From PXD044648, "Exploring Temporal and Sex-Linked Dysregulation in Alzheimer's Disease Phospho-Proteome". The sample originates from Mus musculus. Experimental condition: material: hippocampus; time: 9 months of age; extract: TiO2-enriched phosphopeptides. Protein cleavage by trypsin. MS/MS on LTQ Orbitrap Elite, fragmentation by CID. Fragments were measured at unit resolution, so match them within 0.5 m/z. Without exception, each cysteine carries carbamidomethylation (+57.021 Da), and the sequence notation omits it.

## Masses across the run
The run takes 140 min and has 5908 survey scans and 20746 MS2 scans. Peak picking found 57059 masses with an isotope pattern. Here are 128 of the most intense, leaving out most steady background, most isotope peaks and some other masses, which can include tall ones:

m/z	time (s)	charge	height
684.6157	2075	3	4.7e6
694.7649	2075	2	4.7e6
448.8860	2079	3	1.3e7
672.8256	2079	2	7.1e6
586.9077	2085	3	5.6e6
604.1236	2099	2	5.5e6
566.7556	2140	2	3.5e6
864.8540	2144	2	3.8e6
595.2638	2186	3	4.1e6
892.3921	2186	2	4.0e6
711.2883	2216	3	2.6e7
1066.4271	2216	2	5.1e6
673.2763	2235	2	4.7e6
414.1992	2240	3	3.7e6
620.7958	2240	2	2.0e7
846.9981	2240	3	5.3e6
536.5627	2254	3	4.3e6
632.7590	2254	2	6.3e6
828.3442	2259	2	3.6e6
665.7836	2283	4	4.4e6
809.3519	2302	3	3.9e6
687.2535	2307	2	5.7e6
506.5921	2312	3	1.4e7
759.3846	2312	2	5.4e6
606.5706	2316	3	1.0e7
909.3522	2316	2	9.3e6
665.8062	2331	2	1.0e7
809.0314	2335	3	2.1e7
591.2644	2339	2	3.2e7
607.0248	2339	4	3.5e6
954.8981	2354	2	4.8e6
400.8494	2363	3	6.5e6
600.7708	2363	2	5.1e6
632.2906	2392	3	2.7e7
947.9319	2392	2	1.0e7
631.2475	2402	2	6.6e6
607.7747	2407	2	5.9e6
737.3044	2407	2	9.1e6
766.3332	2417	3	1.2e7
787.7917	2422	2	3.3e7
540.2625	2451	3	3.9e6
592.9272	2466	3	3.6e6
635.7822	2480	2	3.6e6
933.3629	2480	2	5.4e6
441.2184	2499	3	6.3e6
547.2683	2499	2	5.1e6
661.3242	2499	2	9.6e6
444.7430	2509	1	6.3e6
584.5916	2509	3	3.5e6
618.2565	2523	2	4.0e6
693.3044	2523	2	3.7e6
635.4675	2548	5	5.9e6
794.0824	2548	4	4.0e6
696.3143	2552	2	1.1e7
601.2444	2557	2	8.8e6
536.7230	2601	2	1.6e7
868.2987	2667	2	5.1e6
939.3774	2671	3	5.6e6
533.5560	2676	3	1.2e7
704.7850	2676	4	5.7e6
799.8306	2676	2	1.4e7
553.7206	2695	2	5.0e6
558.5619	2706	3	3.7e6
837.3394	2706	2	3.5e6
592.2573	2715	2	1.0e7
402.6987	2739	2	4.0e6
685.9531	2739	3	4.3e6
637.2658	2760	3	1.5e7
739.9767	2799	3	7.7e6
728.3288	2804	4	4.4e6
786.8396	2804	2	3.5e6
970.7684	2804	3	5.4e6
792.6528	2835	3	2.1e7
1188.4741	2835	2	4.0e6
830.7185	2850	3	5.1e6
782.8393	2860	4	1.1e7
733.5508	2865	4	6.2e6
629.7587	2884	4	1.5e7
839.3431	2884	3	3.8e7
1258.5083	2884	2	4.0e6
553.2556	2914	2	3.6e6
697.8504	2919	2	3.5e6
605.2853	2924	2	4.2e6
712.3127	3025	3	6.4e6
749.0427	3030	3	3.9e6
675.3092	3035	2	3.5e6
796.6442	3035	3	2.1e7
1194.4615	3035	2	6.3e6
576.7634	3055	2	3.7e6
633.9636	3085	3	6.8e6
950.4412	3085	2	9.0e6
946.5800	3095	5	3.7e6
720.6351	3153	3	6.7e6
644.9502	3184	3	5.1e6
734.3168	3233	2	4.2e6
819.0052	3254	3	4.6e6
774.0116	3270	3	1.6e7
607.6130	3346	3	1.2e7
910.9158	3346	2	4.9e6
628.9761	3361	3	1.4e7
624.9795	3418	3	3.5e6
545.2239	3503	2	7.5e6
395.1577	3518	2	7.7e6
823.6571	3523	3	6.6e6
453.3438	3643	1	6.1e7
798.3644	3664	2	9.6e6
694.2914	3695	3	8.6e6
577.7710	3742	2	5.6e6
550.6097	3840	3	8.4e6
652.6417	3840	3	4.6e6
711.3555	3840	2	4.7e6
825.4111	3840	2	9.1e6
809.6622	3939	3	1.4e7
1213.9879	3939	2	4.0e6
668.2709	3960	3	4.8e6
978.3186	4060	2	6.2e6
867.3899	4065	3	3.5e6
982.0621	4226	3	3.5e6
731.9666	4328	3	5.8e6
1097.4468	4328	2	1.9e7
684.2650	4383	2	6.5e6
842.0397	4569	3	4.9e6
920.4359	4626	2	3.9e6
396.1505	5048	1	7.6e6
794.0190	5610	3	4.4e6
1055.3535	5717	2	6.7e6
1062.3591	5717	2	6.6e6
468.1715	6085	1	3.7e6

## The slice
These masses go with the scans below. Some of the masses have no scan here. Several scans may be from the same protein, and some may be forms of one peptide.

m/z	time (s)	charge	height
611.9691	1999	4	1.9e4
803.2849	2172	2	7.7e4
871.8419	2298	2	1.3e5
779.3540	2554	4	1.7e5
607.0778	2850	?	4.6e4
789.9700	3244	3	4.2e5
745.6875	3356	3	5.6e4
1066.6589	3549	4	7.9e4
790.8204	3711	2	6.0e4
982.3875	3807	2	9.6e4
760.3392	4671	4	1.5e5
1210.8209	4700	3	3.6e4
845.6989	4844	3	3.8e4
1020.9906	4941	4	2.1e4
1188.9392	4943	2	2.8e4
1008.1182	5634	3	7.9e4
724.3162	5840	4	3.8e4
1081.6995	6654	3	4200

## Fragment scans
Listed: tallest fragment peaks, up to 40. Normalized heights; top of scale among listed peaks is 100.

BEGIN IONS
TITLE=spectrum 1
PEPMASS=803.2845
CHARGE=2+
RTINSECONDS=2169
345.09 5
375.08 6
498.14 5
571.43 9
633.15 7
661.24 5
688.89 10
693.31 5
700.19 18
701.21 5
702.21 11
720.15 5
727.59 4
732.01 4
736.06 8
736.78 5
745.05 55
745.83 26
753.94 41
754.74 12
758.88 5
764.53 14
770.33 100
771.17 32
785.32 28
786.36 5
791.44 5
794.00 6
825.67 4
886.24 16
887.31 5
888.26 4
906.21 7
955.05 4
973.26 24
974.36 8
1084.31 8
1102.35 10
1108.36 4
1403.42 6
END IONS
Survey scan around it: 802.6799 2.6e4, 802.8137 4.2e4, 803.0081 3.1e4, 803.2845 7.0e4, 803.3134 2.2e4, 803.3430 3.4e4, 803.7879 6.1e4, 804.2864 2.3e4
Ranking:
  AMGDEESGESDSS(+79.97)PK: 80%
  AMGDEESGESDS(+79.97)SPK: 20%
The site of the modification is ambiguous.
Assignments (first sequence):
b4 375.08
y4 498.14
b6 633.15
y13-H2O++ 693.31
y6 700.19
y6 isotope 701.21
b7-H2O or y13++ 702.21
b7 720.15
prec-H3PO4++ 753.94
y14-H2O++ 758.88
y8 886.24
y8 isotope 887.31
b9 906.21
y9 973.26
y9 isotope 974.36
y10-H2O 1084.31
y10 1102.35
b11 1108.36
y13 1403.42

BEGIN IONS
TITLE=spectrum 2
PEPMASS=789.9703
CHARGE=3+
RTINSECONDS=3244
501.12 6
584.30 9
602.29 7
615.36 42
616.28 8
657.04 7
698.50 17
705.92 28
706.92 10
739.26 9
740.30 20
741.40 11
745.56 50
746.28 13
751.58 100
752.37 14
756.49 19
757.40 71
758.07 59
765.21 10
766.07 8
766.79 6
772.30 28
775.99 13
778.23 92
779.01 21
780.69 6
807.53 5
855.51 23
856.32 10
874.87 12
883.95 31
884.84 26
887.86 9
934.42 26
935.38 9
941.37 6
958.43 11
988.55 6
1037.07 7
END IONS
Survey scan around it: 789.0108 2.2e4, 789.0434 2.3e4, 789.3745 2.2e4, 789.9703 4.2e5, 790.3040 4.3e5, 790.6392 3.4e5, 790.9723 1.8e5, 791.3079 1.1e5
Ranking:
  EENQTGPTTT(+79.97)PS(+79.97)DTQDLDMK: 50%
  EENQTGPTTT(+79.97)PSDT(+79.97)QDLDMK: 35%
The site of the modification is ambiguous.
Assignments (first sequence):
b4 501.12
b5-H2O 584.30
b5 602.29
y10++ 615.36
y11-H3PO4++ 657.04
y11++ 705.92
b7-NH3 739.26
y12++ or b7 756.49
prec-H3PO4+++ 757.40
y14++ 855.51
y15++ 883.95
y16++ 934.42
b9-NH3 941.37
b9 958.43
b17++ 988.55
b18-H2O++ 1037.07

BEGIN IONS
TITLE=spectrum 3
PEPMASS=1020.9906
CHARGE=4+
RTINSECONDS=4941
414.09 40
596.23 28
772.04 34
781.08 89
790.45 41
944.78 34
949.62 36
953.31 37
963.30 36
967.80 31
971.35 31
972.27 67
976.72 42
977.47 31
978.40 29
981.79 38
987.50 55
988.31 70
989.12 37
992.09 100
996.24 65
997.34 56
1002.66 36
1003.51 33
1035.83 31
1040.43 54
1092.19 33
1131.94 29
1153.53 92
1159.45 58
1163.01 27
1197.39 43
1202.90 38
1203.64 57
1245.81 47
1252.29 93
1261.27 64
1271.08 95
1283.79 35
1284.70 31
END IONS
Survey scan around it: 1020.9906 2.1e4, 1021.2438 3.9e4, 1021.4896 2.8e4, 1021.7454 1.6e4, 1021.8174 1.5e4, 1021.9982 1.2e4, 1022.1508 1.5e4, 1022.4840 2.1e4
Ranking:
  RVSRS(+79.97)LDGAPIGVVDQS(+79.97)PPGEGSVPGPGVISYTTIQDGR: 40%
  RVS(+79.97)RSLDGAPIGVVDQS(+79.97)PPGEGSVPGPGVISYTTIQDGR: 35%
The site of the modification is ambiguous.
Assignments (first sequence):
b12-H3PO4++ 596.23
y7 790.45
b17++ 949.62
y8 953.31
y9 1040.43
b33+++ 1131.94
y10 1153.53
b23-H3PO4++ 1163.01
b36+++ 1245.81
b24++ 1261.27

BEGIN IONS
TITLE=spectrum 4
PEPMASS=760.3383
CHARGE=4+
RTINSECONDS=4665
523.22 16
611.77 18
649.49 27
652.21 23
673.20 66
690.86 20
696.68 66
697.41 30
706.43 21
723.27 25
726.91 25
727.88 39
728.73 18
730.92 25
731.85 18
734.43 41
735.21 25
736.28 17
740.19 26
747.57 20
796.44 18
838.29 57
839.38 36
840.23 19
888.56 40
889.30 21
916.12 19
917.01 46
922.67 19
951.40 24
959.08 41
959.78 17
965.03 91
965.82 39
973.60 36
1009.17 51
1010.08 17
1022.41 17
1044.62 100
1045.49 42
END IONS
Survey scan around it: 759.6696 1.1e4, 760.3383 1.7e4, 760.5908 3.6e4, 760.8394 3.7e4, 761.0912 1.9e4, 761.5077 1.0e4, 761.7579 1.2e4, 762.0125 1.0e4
Ranking:
  KSEPSS(+79.97)PDHGSSAIEQDLAALDAEM(+15.99)TQK: 55%
  KSEPS(+79.97)SPDHGSSAIEQDLAALDAEM(+15.99)TQK: 15%
  KS(+79.97)EPSSPDHGSSAIEQDLAALDAEM(+15.99)TQK: 15%
The site of the modification is ambiguous.
Assignments (first sequence):
y4 523.22
b18+++ 649.49
y5 652.21
b19+++ 673.20
b20+++ 696.68
y6 723.27
b14++ 730.92
b21+++ 734.43
y7 838.29
y7 isotope 839.38
b25+++ 888.56
b17++ 917.01
y8 951.40
b18++ 973.60
b19++ 1009.17
y9 1022.41
b20++ 1044.62

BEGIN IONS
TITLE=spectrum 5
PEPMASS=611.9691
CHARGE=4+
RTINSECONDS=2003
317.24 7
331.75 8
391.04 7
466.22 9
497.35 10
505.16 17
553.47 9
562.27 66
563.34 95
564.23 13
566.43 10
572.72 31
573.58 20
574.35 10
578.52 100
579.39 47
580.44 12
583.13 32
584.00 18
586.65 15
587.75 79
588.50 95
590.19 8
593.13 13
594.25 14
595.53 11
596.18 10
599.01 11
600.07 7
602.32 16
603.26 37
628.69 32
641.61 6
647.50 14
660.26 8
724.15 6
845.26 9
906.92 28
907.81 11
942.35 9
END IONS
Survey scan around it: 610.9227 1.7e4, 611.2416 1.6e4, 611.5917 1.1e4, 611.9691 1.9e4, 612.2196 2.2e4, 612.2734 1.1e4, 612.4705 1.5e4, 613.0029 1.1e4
Ranking:
  DCKEEENKS(+79.97)SS(+79.97)EGGDAGNDTR: 40%
  DCKEEENKSS(+79.97)S(+79.97)EGGDAGNDTR: 35%
  DCKEEENKS(+79.97)S(+79.97)SEGGDAGNDTR: 25%
The site of the modification is ambiguous.
Assignments (first sequence):
y6++ 317.24
b5++ 331.75
y3 391.04
y4 505.16
y5 562.27
prec-H3PO4++++ 587.75
b10-H3PO4++ or y16+++ 595.53
b16+++ 628.69
y9-NH3 845.26
b15++ 906.92
b16++ 942.35

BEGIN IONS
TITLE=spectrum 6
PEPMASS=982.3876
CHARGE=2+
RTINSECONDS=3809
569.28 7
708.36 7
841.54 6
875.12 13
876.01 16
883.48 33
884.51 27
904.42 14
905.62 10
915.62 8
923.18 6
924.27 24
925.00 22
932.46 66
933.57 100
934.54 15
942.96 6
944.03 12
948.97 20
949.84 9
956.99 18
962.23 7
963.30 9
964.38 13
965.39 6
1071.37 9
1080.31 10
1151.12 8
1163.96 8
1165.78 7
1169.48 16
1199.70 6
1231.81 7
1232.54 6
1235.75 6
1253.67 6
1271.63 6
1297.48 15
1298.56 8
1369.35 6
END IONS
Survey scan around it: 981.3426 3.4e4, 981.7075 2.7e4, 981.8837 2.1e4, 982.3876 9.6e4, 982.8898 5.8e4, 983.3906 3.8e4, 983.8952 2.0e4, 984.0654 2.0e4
Ranking:
  S(+79.97)PSDLSPES(+79.97)PVLSS(+79.97)PPK: 35%
  SPSDLS(+79.97)PES(+79.97)PVLSS(+79.97)PPK: 20%
  SPS(+79.97)DLSPES(+79.97)PVLSS(+79.97)PPK: 20%
The site of the modification is ambiguous.
Assignments (first sequence):
b6-H3PO4 569.28
y6 708.36
y8 904.42
y8 isotope 905.62
prec-H3PO4++ 933.57
b9-H3PO4 962.23
y9 1071.37
y11-H3PO4 1199.70
b12-H3PO4 1271.63
y11 1297.48
y11 isotope 1298.56
b12 1369.35

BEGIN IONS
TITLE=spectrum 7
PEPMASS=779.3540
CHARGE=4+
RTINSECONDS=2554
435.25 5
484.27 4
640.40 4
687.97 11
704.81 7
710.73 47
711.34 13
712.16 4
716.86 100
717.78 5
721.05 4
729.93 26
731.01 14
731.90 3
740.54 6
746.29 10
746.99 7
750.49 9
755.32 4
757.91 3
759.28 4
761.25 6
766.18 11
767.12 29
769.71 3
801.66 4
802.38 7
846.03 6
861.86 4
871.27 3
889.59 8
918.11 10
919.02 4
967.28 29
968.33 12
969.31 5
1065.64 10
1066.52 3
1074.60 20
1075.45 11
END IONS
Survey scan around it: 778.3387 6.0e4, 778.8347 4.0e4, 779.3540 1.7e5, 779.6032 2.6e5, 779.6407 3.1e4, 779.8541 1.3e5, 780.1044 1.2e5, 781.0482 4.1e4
Ranking:
  KLSSSES(+79.97)PAPDTGSSAASGEADTSRPGTQQK: 40%
  KLS(+79.97)SSESPAPDTGSSAASGEADTSRPGTQQK: 15%
  KLSS(+79.97)SESPAPDTGSSAASGEADTSRPGTQQK: 15%
  KLSSS(+79.97)ESPAPDTGSSAASGEADTSRPGTQQK: 15%
The site of the modification is ambiguous.
Assignments (first sequence):
b9-H3PO4++ 435.25
y13++ 687.97
y22-H2O+++ 710.73
y22+++ 716.86
y15++ 767.12
y16++ 802.38
y17++ 846.03
y18++ 889.59
y19++ 918.11
b9 967.28
b9 isotope 968.33
y22-H2O++ 1065.64
y22++ 1074.60

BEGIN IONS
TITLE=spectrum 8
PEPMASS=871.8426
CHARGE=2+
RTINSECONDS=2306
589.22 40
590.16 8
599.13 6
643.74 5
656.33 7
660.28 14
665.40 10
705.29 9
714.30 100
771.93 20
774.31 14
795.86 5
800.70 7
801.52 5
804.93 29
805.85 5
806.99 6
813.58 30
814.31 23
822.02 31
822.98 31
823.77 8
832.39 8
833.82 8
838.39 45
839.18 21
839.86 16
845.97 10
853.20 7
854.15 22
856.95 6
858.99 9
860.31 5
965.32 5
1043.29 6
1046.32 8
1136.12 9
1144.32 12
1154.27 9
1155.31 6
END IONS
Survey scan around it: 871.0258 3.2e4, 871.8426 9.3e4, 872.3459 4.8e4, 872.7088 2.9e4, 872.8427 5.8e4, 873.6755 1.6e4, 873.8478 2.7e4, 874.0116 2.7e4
Ranking:
  EADPGETS(+79.97)SEAPSETR: 50%
  EADPGETSS(+79.97)EAPSETR: 45%
  EADPGET(+79.97)SSEAPSETR: 5%
The site of the modification is ambiguous.
Assignments (first sequence):
y5 589.22
y5 isotope 590.16
b6 599.13
y6 660.28
y13++ 714.30
y14++ 771.93
prec-H3PO4++ 822.98
y9 1043.29
y10-H3PO4 1046.32
y10 1144.32
b11 1154.27
b11 isotope 1155.31

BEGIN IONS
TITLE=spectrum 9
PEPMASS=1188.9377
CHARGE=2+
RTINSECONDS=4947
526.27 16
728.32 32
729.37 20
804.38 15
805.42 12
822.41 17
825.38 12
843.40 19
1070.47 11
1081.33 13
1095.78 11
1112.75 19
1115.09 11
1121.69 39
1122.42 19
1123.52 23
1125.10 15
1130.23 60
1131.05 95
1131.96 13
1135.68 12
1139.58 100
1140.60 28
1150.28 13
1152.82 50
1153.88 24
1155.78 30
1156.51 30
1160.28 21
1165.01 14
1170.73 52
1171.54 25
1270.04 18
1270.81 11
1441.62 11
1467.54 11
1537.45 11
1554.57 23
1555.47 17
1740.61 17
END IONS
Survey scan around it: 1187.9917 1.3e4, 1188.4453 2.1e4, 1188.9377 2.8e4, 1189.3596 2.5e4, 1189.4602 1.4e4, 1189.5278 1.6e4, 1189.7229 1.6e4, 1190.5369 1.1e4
Ranking:
  SGMSSWWSS(+79.97)DDNLDSDSTYR at M+1: 85%
  SGMSSWWS(+79.97)SDDNLDSDSTYR at M+1: 5%
The site of the modification is ambiguous.
Assignments (first sequence):
y4 526.27
y6 728.32
b7-H2O 804.38
b7 822.41
y7-H2O 825.38
y7 843.40
y9 1070.47
prec-H3PO4++ 1139.58
y12 1467.54
y13-NH3 1537.45
y13 1554.57
y13 isotope 1555.47
y14 1740.61

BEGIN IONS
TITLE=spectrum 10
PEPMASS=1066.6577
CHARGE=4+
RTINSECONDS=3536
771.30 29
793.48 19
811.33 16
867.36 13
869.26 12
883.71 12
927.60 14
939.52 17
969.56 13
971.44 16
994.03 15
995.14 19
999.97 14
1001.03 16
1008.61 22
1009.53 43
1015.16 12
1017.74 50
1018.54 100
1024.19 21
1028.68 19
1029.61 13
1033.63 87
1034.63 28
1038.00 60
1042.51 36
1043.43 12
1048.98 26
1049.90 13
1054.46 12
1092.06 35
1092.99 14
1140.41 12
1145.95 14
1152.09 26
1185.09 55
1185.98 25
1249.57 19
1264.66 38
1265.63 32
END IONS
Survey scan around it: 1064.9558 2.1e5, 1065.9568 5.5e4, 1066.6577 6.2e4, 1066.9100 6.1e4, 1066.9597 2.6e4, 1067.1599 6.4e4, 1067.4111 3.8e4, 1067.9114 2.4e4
Ranking:
  FTGYQTIQQQSSS(+79.97)ETEGEGGNTADAS(+79.97)S(+79.97)EEEGDRVEDGK: 10%
  FTGYQTIQQQSS(+79.97)SETEGEGGNTADAS(+79.97)S(+79.97)EEEGDRVEDGK: 10%
  FTGYQTIQQQS(+79.97)SSETEGEGGNTADAS(+79.97)S(+79.97)EEEGDRVEDGK: 10%
The site of the modification is ambiguous.
Assignments (first sequence):
b7-H2O 793.48
b7 811.33
b8 939.52
prec-H3PO4++++ 1042.51
y20++ 1092.06
y22++ 1185.09
y23++ 1249.57
b11-H2O 1264.66
b11-H2O isotope 1265.63

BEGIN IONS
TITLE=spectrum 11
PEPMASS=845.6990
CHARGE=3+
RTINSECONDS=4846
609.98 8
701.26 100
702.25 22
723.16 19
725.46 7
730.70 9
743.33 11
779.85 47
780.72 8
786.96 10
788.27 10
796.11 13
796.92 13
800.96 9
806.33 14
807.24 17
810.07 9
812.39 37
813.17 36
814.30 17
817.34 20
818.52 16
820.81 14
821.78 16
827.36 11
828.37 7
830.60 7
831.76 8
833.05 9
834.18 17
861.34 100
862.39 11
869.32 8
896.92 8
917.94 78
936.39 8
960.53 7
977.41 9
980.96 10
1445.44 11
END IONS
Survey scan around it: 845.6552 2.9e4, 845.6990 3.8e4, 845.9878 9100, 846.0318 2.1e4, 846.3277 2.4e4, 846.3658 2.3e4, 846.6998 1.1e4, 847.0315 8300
Ranking:
  (-17.03)-QNS(+79.97)ATERADS(+79.97)IEIYIPEAQTR: 65%
  (-17.03)-QNS(+79.97)AT(+79.97)ERADSIEIYIPEAQTR: 15%
  (-17.03)-QNSAT(+79.97)ERADS(+79.97)IEIYIPEAQTR: 10%
The site of the modification is ambiguous.
Assignments (first sequence):
b11-H3PO4++ 609.98
y6 701.26
y6 isotope 702.25
b12++ 723.16
b13-H3PO4++ 730.70
b13++ 779.85
b14-H3PO4++ 812.39
b14++ 861.34
b15-H3PO4++ 869.32
b15++ 917.94
y8-NH3 960.53
y8 977.41
b12 1445.44

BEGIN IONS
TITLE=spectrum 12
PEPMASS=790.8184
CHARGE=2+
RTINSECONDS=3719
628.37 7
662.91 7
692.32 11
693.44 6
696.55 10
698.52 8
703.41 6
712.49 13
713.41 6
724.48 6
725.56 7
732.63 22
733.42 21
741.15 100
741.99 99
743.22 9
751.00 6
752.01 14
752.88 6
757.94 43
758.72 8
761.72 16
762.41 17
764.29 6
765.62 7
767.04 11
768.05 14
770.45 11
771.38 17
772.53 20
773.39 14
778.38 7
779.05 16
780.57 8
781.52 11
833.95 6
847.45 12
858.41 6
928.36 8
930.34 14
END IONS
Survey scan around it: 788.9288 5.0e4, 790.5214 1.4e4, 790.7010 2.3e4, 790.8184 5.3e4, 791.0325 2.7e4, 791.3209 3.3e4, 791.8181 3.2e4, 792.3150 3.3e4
Ranking:
  GGLYNS(+79.97)MDSLDSNK: 45%
  GGLYNSMDS(+79.97)LDSNK: 25%
  GGLYNSMDSLDS(+79.97)NK: 15%
The site of the modification is ambiguous.
Assignments (first sequence):
y13++ 762.41
y7 778.38

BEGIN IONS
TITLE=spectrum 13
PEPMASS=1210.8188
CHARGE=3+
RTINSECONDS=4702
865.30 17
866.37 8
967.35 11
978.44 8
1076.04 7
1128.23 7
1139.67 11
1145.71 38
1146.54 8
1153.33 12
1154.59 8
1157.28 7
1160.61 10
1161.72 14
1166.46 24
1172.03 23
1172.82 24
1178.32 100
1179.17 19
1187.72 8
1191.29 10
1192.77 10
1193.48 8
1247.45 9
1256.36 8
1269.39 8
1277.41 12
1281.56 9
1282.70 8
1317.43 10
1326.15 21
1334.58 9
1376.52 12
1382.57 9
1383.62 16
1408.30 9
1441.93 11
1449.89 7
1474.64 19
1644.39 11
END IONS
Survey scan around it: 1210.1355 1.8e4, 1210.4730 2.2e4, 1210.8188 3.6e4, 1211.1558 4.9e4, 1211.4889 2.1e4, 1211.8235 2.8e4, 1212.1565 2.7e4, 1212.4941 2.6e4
Ranking:
  EQTGQM(+15.99)ADHLEGLS(+79.97)S(+79.97)DDEETSTDITNFNLEK: 25%
  EQT(+79.97)GQM(+15.99)ADHLEGLS(+79.97)SDDEETSTDITNFNLEK: 5%
  EQT(+79.97)GQM(+15.99)ADHLEGLSS(+79.97)DDEETSTDITNFNLEK: 5%
The site of the modification is ambiguous.
Assignments (first sequence):
y7 865.30
y7 isotope 866.37
y8 978.44
b19-H3PO4++ 1076.04
b20-H2O++ 1166.46
prec-H3PO4+++ 1178.32
b11 1256.36
b22++ 1269.39
y11 1281.56
y11 isotope 1282.70
b24-H3PO4++ 1334.58
y12 1382.57
b24++ 1383.62
b26-H3PO4++ 1441.93

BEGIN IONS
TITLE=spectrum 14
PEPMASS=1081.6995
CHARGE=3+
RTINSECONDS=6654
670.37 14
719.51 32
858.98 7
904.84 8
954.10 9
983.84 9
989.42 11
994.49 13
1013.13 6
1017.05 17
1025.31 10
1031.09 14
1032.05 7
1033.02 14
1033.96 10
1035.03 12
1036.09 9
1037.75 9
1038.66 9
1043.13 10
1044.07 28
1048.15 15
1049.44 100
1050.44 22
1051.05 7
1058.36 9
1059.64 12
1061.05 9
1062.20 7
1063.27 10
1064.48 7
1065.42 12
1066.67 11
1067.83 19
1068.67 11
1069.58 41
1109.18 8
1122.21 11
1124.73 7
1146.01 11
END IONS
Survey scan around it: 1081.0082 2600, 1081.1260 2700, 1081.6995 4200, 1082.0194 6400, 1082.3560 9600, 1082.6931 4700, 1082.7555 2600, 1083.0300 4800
Ranking: none found

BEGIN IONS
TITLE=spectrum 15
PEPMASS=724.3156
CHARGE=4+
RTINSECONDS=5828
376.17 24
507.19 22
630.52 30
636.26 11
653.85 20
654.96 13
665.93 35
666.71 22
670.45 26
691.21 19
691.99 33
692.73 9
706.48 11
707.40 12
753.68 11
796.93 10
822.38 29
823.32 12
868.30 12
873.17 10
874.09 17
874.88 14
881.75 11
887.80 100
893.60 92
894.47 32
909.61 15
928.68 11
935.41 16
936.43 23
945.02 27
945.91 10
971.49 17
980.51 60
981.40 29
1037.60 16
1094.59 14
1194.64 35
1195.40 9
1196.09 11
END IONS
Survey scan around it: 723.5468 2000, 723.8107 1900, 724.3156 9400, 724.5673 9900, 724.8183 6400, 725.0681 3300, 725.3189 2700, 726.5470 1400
Ranking:
  SEPSS(+79.97)PDHGSSAIEQDLAALDAEMTQK: 35%
  SEPSSPDHGSS(+79.97)AIEQDLAALDAEMTQK: 25%
  SEPS(+79.97)SPDHGSSAIEQDLAALDAEMTQK: 10%
  S(+79.97)EPSSPDHGSSAIEQDLAALDAEMTQK: 10%
The site of the modification is ambiguous.
Assignments (first sequence):
y3 376.17
y4 507.19
y5 636.26
y6 707.40
y7 822.38
y7 isotope 823.32
y16++ 874.09
y25+++ 893.60
b17++ 909.61
y8 935.41
b18++ 945.02
b19-H2O++ 971.49
b19++ 980.51
b21++ 1094.59
b23++ 1194.64

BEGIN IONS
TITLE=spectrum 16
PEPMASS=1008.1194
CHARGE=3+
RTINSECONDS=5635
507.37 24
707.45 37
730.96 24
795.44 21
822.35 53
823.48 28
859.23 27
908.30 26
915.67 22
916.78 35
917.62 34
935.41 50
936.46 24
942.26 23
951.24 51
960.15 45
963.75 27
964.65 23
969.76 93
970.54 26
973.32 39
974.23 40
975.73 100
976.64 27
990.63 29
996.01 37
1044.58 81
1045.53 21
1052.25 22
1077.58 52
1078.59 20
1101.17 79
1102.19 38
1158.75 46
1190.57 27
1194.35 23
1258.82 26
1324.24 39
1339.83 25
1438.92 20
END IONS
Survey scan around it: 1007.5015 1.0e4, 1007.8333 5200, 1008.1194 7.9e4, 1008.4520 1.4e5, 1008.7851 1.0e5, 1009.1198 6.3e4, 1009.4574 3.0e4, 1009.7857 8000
Ranking:
  KSEPSS(+79.97)PDHGSSAIEQDLAALDAEMTQK: 60%
  KSEPS(+79.97)SPDHGSSAIEQDLAALDAEMTQK: 15%
  KS(+79.97)EPSSPDHGSSAIEQDLAALDAEMTQK: 10%
  KSEPSSPDHGSS(+79.97)AIEQDLAALDAEMTQK: 5%
The site of the modification is ambiguous.
Assignments (first sequence):
y4 507.37
y6 707.45
b14++ 730.96
b15++ 795.44
y7 822.35
y7 isotope 823.48
b16++ 859.23
b8 908.30
b17++ or b26+++ 916.78
y8 935.41
y8 isotope 936.46
b19-H3PO4++ 960.15
b18++ 973.32
prec-H3PO4+++ 975.73
b20++ 1044.58
b21-H3PO4++ 1052.25
y10 1077.58
y10 isotope 1078.59
b21++ 1101.17
b22++ 1158.75
y11 1190.57
b23++ 1194.35
b24++ 1258.82
b25++ 1324.24
y25++ 1339.83
b27++ or y27-H2O++ 1438.92

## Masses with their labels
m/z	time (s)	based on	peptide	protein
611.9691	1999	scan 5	DCKEEENKS(+79.97)SS(+79.97)EGGDAGNDTR (site uncertain)	Hdgfl3
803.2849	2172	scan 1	AMGDEESGESDSS(+79.97)PK (site uncertain)	Dlgap2
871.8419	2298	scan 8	EADPGETS(+79.97)SEAPSETR (site uncertain)	Plcb1
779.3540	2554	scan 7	KLSSSES(+79.97)PAPDTGSSAASGEADTSRPGTQQK (site uncertain)	Kif21a
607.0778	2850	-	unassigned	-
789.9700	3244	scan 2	EENQTGPTTT(+79.97)PS(+79.97)DTQDLDMK (site uncertain)	Palm
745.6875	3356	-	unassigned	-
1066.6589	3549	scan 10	FTGYQTIQQQSSS(+79.97)ETEGEGGNTADAS(+79.97)S(+79.97)EEEGDRVEDGK (only a guess)	Hdgfl3, if the peptide is right
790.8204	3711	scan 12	GGLYNS(+79.97)MDSLDSNK (site uncertain)	Dlgap2
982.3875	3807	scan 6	S(+79.97)PSDLSPES(+79.97)PVLSS(+79.97)PPK (only a guess)	Stmn3, if the peptide is right
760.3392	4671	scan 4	KSEPSS(+79.97)PDHGSSAIEQDLAALDAEM(+15.99)TQK (site uncertain)	Plcb1
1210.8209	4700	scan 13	EQTGQM(+15.99)ADHLEGLS(+79.97)S(+79.97)DDEETSTDITNFNLEK (only a guess)	Paxbp1, if the peptide is right
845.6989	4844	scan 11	(-17.03)-QNS(+79.97)ATERADS(+79.97)IEIYIPEAQTR (site uncertain)	Dlgap2
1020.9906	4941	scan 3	RVSRS(+79.97)LDGAPIGVVDQS(+79.97)PPGEGSVPGPGVISYTTIQDGR (only a guess)	Epb41l2, if the peptide is right
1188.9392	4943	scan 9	SGMSSWWSS(+79.97)DDNLDSDSTYR at M+1 (site uncertain)	Dlgap2
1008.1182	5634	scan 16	KSEPSS(+79.97)PDHGSSAIEQDLAALDAEMTQK (site uncertain)	Plcb1
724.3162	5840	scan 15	SEPSS(+79.97)PDHGSSAIEQDLAALDAEMTQK (only a guess)	Plcb1, if the peptide is right
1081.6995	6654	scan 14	unassigned	-

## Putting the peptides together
- Scans 1, 9, 11 and 12: 4 peptides of Disks large-associated protein 2 (Dlgap2, Q8BJ42). These scans cover residues 294-313, 444-458, 662-675 and 1038-1058 of its 1059 residues.
- Scans 4, 8 and 16: 2 peptides of 1-phosphatidylinositol 4,5-bisphosphate phosphodiesterase beta-1 (Plcb1, Q9Z1B3). These scans cover residues 841-856 and 977-1004 of its 1216 residues. Scan 15 may belong here too.